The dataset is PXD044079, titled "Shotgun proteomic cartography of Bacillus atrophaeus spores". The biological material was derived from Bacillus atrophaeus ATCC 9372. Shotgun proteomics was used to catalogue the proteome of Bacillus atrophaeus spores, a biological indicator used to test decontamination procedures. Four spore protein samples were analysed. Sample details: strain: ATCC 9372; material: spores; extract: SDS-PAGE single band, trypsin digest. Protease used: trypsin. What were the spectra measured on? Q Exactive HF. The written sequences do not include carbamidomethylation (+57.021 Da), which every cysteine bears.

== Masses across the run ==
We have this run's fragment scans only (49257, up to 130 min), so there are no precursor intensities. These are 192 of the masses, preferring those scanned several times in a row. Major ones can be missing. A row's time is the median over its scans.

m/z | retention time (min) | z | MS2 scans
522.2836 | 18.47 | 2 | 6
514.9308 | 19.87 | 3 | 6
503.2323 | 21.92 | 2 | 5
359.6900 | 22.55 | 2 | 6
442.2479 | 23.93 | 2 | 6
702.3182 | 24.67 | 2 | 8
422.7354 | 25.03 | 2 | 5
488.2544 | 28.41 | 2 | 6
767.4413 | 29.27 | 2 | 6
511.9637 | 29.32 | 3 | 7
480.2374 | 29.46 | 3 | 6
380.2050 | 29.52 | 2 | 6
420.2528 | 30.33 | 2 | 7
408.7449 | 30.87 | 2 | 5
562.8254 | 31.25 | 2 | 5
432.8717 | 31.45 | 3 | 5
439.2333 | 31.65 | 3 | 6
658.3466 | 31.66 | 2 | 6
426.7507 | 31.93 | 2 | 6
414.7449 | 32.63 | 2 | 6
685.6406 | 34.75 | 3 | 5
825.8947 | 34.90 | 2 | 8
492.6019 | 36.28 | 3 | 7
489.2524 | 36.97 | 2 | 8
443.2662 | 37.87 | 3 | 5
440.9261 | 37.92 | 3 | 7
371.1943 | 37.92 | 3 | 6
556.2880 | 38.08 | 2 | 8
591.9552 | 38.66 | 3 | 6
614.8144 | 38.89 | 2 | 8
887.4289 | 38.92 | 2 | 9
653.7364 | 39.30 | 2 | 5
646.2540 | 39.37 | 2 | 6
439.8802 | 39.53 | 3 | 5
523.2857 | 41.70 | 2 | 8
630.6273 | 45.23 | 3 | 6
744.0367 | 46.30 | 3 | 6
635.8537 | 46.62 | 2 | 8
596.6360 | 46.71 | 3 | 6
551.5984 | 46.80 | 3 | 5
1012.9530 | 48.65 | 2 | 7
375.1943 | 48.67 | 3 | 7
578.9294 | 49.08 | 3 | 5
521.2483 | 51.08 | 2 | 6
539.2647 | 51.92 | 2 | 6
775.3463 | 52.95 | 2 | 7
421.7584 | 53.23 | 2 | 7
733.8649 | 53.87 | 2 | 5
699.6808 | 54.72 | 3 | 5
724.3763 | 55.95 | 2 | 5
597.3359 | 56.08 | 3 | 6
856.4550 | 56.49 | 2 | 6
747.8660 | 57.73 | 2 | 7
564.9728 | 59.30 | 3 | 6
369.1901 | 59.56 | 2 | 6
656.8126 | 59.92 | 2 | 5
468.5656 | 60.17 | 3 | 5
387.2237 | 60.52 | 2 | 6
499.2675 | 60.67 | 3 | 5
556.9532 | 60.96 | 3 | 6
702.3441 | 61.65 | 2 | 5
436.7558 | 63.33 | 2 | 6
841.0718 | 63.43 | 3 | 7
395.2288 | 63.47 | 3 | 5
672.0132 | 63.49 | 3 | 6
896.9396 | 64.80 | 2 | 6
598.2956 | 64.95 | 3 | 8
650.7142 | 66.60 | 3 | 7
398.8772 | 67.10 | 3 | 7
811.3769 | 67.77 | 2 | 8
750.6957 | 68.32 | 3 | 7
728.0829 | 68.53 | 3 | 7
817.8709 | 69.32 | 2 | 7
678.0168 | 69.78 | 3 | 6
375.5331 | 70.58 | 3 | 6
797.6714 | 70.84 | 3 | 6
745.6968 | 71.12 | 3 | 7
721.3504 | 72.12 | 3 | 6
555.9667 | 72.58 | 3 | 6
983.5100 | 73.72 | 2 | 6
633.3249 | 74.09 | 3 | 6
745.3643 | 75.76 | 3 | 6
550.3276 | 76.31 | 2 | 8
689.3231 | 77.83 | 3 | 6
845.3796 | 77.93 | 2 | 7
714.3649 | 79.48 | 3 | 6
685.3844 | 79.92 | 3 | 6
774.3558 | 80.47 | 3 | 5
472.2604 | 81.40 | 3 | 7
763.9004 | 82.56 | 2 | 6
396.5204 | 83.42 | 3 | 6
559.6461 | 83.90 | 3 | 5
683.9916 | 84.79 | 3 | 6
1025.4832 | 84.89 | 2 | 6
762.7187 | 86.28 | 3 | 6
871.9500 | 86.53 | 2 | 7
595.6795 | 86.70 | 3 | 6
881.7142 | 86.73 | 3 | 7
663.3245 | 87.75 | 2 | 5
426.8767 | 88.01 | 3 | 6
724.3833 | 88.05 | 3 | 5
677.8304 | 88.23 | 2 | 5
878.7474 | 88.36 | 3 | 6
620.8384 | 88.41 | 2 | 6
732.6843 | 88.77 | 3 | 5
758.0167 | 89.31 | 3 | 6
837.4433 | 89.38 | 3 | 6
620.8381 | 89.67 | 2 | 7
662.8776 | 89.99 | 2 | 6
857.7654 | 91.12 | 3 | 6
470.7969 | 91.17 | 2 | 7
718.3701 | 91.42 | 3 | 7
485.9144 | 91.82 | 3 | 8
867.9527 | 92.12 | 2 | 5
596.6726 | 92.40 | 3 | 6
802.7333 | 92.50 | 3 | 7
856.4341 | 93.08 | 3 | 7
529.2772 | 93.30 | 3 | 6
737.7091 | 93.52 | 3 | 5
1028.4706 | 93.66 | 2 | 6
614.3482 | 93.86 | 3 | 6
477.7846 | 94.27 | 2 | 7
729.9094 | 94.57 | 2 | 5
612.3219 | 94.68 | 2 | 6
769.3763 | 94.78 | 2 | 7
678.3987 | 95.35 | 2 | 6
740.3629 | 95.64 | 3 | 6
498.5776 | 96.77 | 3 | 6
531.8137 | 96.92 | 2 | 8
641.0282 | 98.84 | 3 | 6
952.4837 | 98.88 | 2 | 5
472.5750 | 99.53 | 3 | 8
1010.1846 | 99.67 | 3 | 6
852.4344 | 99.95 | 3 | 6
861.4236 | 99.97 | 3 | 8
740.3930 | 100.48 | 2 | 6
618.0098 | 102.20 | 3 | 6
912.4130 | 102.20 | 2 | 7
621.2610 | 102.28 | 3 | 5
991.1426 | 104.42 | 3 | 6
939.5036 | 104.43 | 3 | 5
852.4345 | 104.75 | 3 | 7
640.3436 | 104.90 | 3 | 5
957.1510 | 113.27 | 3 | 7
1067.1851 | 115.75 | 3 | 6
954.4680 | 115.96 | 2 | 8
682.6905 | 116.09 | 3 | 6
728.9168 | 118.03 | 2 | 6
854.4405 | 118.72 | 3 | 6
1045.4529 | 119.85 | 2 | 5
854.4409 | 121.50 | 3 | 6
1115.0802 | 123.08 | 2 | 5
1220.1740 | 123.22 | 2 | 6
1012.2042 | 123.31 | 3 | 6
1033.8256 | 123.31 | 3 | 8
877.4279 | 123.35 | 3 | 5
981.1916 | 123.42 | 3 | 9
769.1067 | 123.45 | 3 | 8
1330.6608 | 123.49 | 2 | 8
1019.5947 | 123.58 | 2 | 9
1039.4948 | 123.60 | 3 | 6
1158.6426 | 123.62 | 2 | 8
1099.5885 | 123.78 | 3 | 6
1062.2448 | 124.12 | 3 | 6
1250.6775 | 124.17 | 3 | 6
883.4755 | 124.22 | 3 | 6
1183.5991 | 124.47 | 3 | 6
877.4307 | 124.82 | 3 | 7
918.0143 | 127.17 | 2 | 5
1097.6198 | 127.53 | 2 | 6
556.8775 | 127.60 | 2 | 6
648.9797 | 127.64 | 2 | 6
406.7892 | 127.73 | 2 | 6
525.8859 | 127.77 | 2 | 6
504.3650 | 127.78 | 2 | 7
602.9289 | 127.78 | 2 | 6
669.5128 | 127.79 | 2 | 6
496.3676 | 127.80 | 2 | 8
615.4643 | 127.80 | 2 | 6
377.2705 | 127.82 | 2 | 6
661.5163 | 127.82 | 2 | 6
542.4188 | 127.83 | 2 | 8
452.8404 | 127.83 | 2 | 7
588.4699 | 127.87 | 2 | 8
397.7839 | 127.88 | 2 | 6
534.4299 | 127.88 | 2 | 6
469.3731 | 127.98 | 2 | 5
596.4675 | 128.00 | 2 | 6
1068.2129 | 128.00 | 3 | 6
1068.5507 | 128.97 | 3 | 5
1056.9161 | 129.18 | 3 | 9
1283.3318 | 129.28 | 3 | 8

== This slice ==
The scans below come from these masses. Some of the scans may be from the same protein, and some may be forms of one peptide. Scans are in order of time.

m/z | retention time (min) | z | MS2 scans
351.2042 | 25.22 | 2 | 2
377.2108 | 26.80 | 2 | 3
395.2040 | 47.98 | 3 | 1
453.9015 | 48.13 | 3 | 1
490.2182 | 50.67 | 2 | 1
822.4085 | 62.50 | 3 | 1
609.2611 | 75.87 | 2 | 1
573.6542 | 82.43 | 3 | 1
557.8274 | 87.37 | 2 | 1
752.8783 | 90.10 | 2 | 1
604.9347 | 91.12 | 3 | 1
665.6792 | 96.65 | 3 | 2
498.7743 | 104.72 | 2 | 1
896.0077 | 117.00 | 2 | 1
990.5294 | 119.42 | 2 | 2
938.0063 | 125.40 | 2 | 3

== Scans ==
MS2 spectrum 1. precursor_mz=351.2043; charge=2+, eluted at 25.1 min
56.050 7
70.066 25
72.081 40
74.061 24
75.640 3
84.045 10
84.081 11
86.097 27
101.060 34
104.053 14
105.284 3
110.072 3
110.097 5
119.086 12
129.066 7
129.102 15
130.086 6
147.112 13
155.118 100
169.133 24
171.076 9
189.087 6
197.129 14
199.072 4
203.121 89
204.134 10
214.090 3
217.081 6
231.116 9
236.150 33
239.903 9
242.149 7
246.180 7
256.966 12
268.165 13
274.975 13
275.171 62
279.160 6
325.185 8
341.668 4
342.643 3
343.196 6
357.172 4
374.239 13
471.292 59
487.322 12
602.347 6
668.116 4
Peptide: VMPVAGK
Estimated confidence: 99%
Protein: Permease IIC component (BATR1942_17130, A0ABN3ZFH6)
Fragment annotation: Imm-P 70.066, Imm-V 72.081, Imm-K-NH3 84.081, Imm-M 104.053, internal-AG 129.066, y1-H2O 129.102, y1-NH3 130.086, y1 147.112, internal-PV-CO 169.133, internal-PV 197.129, a2 203.121, y2 204.134, b2 231.116, y5^2+ 236.150, internal-PVA 268.165, y3 275.171, internal-PVAG 325.185, y4 374.239, y5 471.292

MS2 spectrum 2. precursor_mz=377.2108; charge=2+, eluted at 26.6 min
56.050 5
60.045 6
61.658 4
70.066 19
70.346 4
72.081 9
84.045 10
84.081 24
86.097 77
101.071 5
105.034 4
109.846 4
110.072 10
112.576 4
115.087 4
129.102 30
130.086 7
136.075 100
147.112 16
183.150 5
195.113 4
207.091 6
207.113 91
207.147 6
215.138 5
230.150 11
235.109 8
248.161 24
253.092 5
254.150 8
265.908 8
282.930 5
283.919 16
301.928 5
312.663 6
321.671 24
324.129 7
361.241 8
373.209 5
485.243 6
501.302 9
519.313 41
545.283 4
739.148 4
Peptide: AYGTLTK
Estimated confidence: 98%
Protein: Amino acid permease (BATR1942_13050, A0ABM5M0G6)
Fragment annotation: Imm-K-NH3 84.081, Imm-L/I 86.097, y1-H2O 129.102, y1-NH3 130.086, Imm-Y 136.075, y1 147.112, a2 207.113, internal-TL 215.138, y2-H2O 230.150, b2 235.109, y2 248.161, y3 361.241, internal-GTLT 373.209, y5-H2O 501.302, y5 519.313

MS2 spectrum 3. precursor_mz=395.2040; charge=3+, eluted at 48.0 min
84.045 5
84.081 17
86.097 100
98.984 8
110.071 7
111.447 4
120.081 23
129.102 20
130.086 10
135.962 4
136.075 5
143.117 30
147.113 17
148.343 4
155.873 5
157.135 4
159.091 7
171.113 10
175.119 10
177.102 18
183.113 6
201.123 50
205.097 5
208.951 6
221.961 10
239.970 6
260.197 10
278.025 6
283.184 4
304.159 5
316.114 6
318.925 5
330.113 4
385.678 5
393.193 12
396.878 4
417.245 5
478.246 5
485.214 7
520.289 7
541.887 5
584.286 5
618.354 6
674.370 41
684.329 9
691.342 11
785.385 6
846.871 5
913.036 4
Peptide: DLGLTGHDVEK
Estimated confidence: 70%
Next best: something unlisted (30%)
Protein: Arginine decarboxylase (BATR1942_05090, A0ABM5LW50), if the peptide is right
Fragment annotation: Imm-E-H2O 84.045, Imm-K-NH3 84.081, Imm-L/I 86.097, Imm-H 110.071, y1-H2O 129.102, y1-NH3 130.086, y1 147.113, a2 201.123, y7^2+ 393.193, y9^2+ 478.246, y6 684.329, y7 785.385

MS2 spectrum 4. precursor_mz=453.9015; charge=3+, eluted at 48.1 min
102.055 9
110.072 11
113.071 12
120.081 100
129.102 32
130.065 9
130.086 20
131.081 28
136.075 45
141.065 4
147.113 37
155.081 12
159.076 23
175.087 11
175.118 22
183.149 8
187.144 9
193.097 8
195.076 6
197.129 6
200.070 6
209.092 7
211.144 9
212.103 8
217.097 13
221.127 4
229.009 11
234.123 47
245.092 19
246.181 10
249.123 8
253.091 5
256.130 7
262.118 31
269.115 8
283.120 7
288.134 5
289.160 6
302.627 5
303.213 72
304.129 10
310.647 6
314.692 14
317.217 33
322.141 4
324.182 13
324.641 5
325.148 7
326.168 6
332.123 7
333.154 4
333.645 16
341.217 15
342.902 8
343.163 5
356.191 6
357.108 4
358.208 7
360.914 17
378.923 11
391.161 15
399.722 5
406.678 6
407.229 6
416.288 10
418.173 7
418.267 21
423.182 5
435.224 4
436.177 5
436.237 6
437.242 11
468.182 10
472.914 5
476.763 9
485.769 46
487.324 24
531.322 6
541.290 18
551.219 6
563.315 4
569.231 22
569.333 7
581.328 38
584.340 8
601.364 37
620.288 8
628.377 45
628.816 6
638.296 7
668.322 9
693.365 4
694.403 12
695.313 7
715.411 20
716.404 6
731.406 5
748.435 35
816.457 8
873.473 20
Peptide: SQHDTPLYTGLK
Estimated confidence: 99%
Protein: Arginine decarboxylase (BATR1942_05090, A0ABM5LW50)
Fragment annotation: Imm-H 110.072, y1-H2O 129.102, y1-NH3 130.086, Imm-Y 136.075, y1 147.113, y3 317.217, b6-H2O^2+ 324.641, b6^2+ 333.645, y4 418.267, b4 468.182, b5-H2O 551.219, y5-H2O 563.315, b5 569.231, y5 581.328
Looks chimeric with: NFEPGTSPLDKR [z=3] - y1 175.118, b2 262.118, y2 303.213, b3 391.161, y4 531.322, y5 628.377, y6 715.411, y7 816.457, y8 873.473

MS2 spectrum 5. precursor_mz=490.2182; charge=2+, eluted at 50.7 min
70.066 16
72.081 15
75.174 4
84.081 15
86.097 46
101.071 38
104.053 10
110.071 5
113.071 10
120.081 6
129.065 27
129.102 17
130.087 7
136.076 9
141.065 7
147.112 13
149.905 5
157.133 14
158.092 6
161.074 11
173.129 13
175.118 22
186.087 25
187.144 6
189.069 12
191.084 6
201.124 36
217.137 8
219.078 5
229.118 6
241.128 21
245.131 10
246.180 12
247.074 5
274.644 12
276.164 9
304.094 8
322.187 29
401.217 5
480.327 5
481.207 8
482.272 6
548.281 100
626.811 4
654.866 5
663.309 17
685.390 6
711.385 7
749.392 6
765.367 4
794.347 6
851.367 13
Peptide: GAGMDPEFR
Estimated confidence: 99%
Protein: Arginine decarboxylase (BATR1942_05090, A0ABM5LW50)
Fragment annotation: Imm-P 70.066, a2 101.071, Imm-M 104.053, Imm-F 120.081, b2 129.065, a3 158.092, internal-GM-CO 161.074, y1 175.118, b3 186.087, internal-GM 189.069, internal-MD-CO 219.078, internal-MD 247.074, y4^2+ 274.644, internal-GMD 304.094, y2 322.187, parent-H2O^2+ 481.207, y4 548.281, y5 663.309, y6 794.347, y7 851.367

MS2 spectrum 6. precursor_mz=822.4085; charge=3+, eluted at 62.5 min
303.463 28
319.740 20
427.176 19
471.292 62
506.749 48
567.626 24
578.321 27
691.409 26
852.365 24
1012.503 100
Peptide: VEHVILSQTSTEEPEAEDPQVK
Estimated confidence: 60%
Next best: something unlisted (40%)
Protein: Long-chain-fatty-acid--CoA ligase (BATR1942_02745, A0ABM5LUA8), if the peptide is right
Fragment annotation: y4 471.292, y9^2+ 506.749, b5 578.321, b6 691.409, y9 1012.503

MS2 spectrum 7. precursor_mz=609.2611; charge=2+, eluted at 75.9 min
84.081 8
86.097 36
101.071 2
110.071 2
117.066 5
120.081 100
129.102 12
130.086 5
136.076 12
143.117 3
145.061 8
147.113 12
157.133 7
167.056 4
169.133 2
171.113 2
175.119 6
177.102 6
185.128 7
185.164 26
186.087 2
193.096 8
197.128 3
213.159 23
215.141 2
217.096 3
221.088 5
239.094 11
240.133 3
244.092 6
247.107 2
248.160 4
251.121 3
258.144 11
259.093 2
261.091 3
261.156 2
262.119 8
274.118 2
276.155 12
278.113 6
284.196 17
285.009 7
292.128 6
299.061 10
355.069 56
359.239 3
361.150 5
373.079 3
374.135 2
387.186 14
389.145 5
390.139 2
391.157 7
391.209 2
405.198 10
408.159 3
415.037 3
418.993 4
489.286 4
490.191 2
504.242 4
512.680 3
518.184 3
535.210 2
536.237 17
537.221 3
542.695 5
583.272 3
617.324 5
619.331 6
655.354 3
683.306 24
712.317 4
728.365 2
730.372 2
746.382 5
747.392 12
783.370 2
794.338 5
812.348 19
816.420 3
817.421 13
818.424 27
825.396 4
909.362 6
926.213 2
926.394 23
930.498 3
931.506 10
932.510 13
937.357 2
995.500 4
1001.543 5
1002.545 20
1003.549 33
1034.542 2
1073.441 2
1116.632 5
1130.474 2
Peptide: SGFNEFMEEK
Estimated confidence: 99%
Protein: Permease IIC component (BATR1942_17130, A0ABN3ZFH6)
Fragment annotation: Imm-K-NH3 84.081, a2 117.066, Imm-F 120.081, y1-H2O 129.102, y1-NH3 130.086, b2 145.061, y1 147.113, y2-H2O 258.144, b3-H2O 274.118, y2 276.155, b3 292.128, y3-H2O 387.186, b4-NH3 389.145, y3 405.198, internal-EFM 408.159, b5-NH3 518.184, b5 535.210, y4 536.237, y5 683.306, y6-H2O 794.338, y6 812.348, y7-NH3 909.362, y7 926.394, y9 1130.474

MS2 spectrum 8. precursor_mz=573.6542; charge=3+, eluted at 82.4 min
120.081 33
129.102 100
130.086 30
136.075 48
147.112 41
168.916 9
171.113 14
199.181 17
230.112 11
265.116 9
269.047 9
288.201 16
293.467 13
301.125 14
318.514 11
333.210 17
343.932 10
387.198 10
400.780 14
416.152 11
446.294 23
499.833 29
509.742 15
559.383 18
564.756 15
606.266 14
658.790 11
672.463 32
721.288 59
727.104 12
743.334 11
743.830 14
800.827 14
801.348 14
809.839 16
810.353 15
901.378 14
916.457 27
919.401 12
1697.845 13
Peptide: AAYHYDPTKLIISVK
Estimated confidence: 99%
Protein: Arginine decarboxylase (BATR1942_05090, A0ABM5LW50)
Fragment annotation: y1-H2O 129.102, y1-NH3 130.086, Imm-Y 136.075, y1 147.112, y3 333.210, y7^2+ 400.780, internal-HYD 416.152, y4 446.294, y9^2+ 499.833, y5 559.383, b5 606.266, y6 672.463, b6 721.288, b8-H2O 901.378, b8 919.401

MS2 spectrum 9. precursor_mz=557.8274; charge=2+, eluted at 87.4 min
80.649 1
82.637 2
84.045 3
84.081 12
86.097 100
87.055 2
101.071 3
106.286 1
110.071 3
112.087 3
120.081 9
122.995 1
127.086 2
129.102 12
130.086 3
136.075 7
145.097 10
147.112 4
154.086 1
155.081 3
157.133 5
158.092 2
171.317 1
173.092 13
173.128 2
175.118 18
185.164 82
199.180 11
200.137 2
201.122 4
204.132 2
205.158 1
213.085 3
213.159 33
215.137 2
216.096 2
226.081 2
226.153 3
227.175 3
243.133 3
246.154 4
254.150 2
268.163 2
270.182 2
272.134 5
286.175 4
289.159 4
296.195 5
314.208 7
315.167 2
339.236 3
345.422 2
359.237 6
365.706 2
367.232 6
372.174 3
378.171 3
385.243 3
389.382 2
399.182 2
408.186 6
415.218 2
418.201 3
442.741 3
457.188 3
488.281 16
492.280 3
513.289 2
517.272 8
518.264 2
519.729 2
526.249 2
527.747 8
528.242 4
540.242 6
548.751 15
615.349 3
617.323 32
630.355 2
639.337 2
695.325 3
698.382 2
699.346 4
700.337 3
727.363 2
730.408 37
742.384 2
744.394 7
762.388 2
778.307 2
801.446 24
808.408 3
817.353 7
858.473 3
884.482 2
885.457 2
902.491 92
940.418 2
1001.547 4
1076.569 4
Peptide: LVTALEEIAR
Estimated confidence: 99%
Protein: Arginine decarboxylase (BATR1942_05090, A0ABM5LW50)
Fragment annotation: Imm-E-H2O 84.045, Imm-L/I 86.097, Imm-R-NH3 112.087, internal-TA-CO 145.097, internal-TA-H2O 155.081, y1-NH3 158.092, internal-TA 173.092, internal-VT-CO 173.128, y1 175.118, a2 185.164, internal-VT 201.122, b2 213.159, internal-LE-CO 215.137, internal-LE 243.133, y2 246.154, internal-TAL-H2O 268.163, internal-TAL 286.175, b3-H2O 296.195, b3 314.208, y3 359.237, y6^2+ 365.706, b4-H2O 367.232, internal-LEE 372.174, b4 385.243, internal-TALE 415.218, y8-H2O^2+ 442.741, y4 488.281, y9-H2O^2+ 492.280, y5 617.323, y6 730.408, y7 801.446, y8-H2O 884.482, y8-NH3 885.457, y8 902.491
Looks chimeric with: KEDSDELINIVENR [z=3] - y2 289.159, y3 418.201, y4 517.272, y5 630.355, y6 744.394, b7 817.353

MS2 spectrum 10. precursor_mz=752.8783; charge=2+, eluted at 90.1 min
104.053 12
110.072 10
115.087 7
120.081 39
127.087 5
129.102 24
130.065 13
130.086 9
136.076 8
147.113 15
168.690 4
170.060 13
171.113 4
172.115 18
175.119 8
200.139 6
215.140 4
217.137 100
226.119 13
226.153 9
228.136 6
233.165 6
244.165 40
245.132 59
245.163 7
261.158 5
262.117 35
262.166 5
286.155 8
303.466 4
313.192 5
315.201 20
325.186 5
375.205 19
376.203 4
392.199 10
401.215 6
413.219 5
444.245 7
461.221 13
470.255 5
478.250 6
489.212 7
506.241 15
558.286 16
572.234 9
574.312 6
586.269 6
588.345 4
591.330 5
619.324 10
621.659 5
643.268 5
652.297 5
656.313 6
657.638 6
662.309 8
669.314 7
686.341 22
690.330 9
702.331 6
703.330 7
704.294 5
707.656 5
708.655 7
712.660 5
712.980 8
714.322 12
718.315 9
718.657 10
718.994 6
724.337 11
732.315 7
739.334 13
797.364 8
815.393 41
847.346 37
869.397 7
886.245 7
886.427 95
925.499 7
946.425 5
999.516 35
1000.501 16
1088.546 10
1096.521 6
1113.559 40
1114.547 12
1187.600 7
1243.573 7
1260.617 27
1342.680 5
Peptide: MLFNLAEQNEAPK
Estimated confidence: 99%
Protein: Amino acid permease (BATR1942_13050, A0ABM5M0G6)
Fragment annotation: Imm-M 104.053, Imm-F 120.081, y1-H2O 129.102, y1-NH3 130.086, y1 147.113, internal-NL-CO 200.139, a2 217.137, y2-H2O 226.153, internal-NL 228.136, internal-LF-CO 233.165, y2 244.165, b2 245.132, internal-LF 261.158, internal-FN 262.117, y3 315.201, internal-LFN 375.205, b3 392.199, y4 444.245, a4 478.250, b4-NH3 489.212, b4 506.241, y5 558.286, a5 591.330, b5 619.324, y6-NH3 669.314, y6 686.341, y7 815.393, y8-NH3 869.397, y8 886.427, y9 999.516, y10-NH3 1096.521, y10 1113.559, b11-H2O 1243.573, y11 1260.617

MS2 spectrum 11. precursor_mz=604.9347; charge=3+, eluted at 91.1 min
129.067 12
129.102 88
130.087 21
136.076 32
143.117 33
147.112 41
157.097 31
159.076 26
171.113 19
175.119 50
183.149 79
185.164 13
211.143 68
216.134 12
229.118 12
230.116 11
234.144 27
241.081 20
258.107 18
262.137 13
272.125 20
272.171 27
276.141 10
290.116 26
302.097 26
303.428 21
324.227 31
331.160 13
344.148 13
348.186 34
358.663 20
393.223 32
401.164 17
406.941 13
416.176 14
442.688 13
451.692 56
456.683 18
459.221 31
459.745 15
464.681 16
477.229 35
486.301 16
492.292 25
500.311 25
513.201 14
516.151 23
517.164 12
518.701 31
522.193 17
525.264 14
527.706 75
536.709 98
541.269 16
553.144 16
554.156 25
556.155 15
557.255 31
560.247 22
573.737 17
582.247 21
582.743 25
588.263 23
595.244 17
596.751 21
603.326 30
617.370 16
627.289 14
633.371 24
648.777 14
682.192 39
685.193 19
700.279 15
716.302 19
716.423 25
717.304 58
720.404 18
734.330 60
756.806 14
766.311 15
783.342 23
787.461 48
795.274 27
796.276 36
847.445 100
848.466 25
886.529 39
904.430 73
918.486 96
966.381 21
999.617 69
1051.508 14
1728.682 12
Peptide: no reliable match

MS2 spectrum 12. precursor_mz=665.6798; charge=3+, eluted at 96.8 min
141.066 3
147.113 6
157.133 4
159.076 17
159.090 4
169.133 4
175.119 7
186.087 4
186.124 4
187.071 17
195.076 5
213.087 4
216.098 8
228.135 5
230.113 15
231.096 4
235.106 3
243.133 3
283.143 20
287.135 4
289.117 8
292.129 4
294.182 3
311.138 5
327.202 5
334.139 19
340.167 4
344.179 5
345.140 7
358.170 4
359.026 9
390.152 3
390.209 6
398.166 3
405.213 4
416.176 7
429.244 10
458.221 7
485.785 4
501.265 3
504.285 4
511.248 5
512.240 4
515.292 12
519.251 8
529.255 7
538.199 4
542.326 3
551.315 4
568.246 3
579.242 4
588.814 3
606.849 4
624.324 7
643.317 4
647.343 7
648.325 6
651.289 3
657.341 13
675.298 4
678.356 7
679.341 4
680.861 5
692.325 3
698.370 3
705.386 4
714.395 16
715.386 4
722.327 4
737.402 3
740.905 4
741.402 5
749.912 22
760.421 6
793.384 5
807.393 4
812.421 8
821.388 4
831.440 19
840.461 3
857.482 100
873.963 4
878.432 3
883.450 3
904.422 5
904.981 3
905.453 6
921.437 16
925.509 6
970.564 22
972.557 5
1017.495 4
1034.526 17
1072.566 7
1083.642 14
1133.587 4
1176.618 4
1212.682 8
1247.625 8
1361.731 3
Peptide: DAFYANTEIIPLKESAGR
Estimated confidence: 99%
Protein: Arginine decarboxylase (BATR1942_05090, A0ABM5LW50)
Fragment annotation: a2 159.076, y1 175.119, internal-AN 186.087, b2 187.071, internal-TE-H2O 213.087, internal-NT 216.098, internal-TE 231.096, internal-YA 235.106, internal-EI 243.133, internal-FY-CO 283.143, internal-ANT 287.135, internal-FY 311.138, b3 334.139, internal-TEI 344.179, internal-NTE 345.140, y4 390.209, internal-ANTE 416.176, y8^2+ 429.244, internal-NTEI 458.221, y9^2+ 485.785, y5 519.251, y10^2+ 542.326, b5 568.246, y11^2+ 606.849, y6 647.343, y13-H2O^2+ 705.386, y13^2+ 714.395, y14-H2O^2+ 740.905, y14-NH3^2+ 741.402, y14^2+ 749.912, y7 760.421, y15^2+ 831.440, y8-NH3 840.461, y8 857.482, y16^2+ 904.981, y9 970.564, y10 1083.642, y11 1212.682

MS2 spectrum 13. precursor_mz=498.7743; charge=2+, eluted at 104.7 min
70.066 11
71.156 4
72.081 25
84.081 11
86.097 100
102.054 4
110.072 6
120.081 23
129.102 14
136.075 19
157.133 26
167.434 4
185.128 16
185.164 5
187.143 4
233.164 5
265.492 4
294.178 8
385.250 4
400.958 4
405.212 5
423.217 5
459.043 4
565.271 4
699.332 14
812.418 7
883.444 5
Peptide: LALFEEFK
Estimated confidence: 99%
Protein: L-rhamnose isomerase (rhaA, A0ABN3ZCZ2)
Fragment annotation: Imm-K-NH3 84.081, Imm-L/I 86.097, Imm-E 102.054, Imm-F 120.081, y1-H2O 129.102, a2 157.133, b2 185.128, y2 294.178, y3-H2O 405.212, y3 423.217, y5 699.332, y6 812.418, y7 883.444

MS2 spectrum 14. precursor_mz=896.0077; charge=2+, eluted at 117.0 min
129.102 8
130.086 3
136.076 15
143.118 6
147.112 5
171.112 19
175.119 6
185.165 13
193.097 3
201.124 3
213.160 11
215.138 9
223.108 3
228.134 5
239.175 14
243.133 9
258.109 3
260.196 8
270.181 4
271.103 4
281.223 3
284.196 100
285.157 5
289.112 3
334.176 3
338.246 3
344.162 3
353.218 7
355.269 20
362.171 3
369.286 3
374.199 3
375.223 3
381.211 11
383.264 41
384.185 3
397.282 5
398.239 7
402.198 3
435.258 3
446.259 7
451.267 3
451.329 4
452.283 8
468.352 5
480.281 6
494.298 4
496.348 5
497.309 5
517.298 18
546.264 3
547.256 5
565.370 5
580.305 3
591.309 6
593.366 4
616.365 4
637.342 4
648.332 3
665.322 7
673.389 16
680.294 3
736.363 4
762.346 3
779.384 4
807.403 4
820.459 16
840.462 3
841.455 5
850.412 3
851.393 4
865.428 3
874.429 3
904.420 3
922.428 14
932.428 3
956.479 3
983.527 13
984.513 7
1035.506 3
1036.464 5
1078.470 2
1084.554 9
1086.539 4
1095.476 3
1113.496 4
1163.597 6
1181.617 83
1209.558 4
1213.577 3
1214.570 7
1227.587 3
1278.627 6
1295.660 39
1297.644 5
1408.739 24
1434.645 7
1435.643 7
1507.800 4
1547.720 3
Peptide: GLLVINPTYFGVAADLK
Estimated confidence: 99%
Protein: Arginine decarboxylase (BATR1942_05090, A0ABM5LW50)
Fragment annotation: y1-H2O 129.102, y1-NH3 130.086, Imm-Y 136.076, a2 143.118, y1 147.112, b2 171.112, internal-LV-CO 185.165, internal-LV 213.160, internal-IN 228.134, internal-AAD 258.109, y2 260.196, b3 284.196, internal-PTY-H2O 344.162, a4 355.269, internal-PTY 362.171, y3 375.223, b4 383.264, y4 446.259, a5 468.352, b5 496.348, y5 517.298, y11^2+ 591.309, b6-NH3 593.366, y6 616.365, y12^2+ 648.332, y7 673.389, y8 820.459, y10 1084.554, y11-H2O 1163.597, y11 1181.617, y12-NH3 1278.627, y12 1295.660, y13 1408.739, y14 1507.800
Looks chimeric with: LELGYEEDFIEYLR [z=2] - y1 175.119, b2 243.133, y3 451.267, y4 580.305, y6 840.462, b10 1209.558, y9 1213.577

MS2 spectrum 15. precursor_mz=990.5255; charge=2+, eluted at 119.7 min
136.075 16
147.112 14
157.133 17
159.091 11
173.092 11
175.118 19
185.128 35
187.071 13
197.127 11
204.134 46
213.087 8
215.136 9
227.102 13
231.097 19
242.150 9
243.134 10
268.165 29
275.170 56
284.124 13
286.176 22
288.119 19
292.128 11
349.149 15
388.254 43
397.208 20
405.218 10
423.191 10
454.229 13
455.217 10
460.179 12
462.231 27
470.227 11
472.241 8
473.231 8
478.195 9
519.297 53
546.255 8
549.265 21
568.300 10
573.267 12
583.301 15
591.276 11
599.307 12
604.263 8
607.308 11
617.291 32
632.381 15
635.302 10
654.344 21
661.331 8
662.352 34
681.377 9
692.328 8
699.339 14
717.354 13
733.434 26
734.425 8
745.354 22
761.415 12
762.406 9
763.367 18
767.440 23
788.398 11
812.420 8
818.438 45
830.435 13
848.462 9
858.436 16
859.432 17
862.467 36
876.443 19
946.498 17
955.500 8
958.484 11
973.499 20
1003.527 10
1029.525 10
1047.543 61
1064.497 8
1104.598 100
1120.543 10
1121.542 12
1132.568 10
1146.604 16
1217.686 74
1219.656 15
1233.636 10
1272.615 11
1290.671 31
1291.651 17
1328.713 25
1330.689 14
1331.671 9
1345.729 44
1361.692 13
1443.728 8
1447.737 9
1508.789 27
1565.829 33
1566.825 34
Peptide: LATEGYQLIEETIMLAGK
Estimated confidence: 99%
Protein: Arginine decarboxylase (BATR1942_05090, A0ABM5LW50)
Fragment annotation: Imm-Y 136.075, y1 147.112, a2 157.133, internal-AT 173.092, b2 185.128, internal-EG 187.071, y2 204.134, internal-TE-H2O 213.087, internal-TE 231.097, internal-QL 242.150, internal-IE 243.134, b3-H2O 268.165, y3 275.170, b3 286.176, internal-TEG 288.119, internal-YQ 292.128, internal-GYQ 349.149, y4 388.254, b4-H2O 397.208, b5-H2O 454.229, internal-GYQL 462.231, b5 472.241, internal-EGYQ 478.195, y5 519.297, a6 607.308, b6-H2O 617.291, y6 632.381, b6 635.302, y7 733.434, b7-H2O 745.354, b7 763.367, b8-H2O 858.436, b8-NH3 859.432, y8 862.467, b8 876.443, y9-H2O 973.499, y10 1104.598, y11 1217.686, y12-NH3 1328.713, y12 1345.729, b13-H2O 1443.728, y13 1508.789, y14 1565.829, y14 13C 1566.825

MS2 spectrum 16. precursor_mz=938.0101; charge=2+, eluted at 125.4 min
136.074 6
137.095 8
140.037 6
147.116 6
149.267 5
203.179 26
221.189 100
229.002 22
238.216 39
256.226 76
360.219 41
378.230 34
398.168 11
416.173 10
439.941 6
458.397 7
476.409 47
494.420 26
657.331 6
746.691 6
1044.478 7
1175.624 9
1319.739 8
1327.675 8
Peptide: NPEKSLAKAIDTVFWR
Estimated confidence: 60%
Next best: something unlisted (40%)
Protein: Amino acid permease (BATR1942_13050, A0ABM5M0G6), if the peptide is right
Fragment annotation: y11 1319.739

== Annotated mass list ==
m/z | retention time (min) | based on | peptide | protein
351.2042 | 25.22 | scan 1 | VMPVAGK | Permease IIC component (A0ABN3ZFH6)
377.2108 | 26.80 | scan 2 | AYGTLTK | Amino acid permease (A0ABM5M0G6)
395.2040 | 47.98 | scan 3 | DLGLTGHDVEK (uncertain) | Arginine decarboxylase (A0ABM5LW50), if the peptide is right
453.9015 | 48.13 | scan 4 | SQHDTPLYTGLK | Arginine decarboxylase (A0ABM5LW50)
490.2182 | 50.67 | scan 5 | GAGMDPEFR | Arginine decarboxylase (A0ABM5LW50)
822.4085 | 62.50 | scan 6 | VEHVILSQTSTEEPEAEDPQVK (uncertain) | Long-chain-fatty-acid--CoA ligase (A0ABM5LUA8), if the peptide is right
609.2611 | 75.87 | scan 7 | SGFNEFMEEK | Permease IIC component (A0ABN3ZFH6)
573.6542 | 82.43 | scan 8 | AAYHYDPTKLIISVK | Arginine decarboxylase (A0ABM5LW50)
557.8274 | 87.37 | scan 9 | LVTALEEIAR | Arginine decarboxylase (A0ABM5LW50)
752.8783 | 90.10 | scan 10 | MLFNLAEQNEAPK | Amino acid permease (A0ABM5M0G6)
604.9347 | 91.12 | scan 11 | not assigned | -
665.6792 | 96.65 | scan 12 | DAFYANTEIIPLKESAGR | Arginine decarboxylase (A0ABM5LW50)
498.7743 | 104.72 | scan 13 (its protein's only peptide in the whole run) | LALFEEFK | rhaA (rests on one peptide)
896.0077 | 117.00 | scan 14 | GLLVINPTYFGVAADLK | Arginine decarboxylase (A0ABM5LW50)
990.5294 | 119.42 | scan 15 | LATEGYQLIEETIMLAGK | Arginine decarboxylase (A0ABM5LW50)
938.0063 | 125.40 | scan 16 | NPEKSLAKAIDTVFWR (uncertain) | Amino acid permease (A0ABM5M0G6), if the peptide is right

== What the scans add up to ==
- Scans 1 and 7: 2 peptides of Permease IIC component (BATR1942_17130, A0ABN3ZFH6). These scans cover residues 2-18 of its 450 residues.
- Scans 2 and 10: 2 peptides of Amino acid permease (BATR1942_13050, A0ABM5M0G6). These scans cover residues 311-330 of its 468 residues. Scan 16 may belong here too.
- Scans 4, 5, 8, 9, 12, 14 and 15: 7 peptides of Arginine decarboxylase (BATR1942_05090, A0ABM5LW50). These scans cover residues 2-13, 31-39, 163-179, 276-293, 316-330, 375-384 and 412-429 of its 490 residues. Scan 3 may belong here too.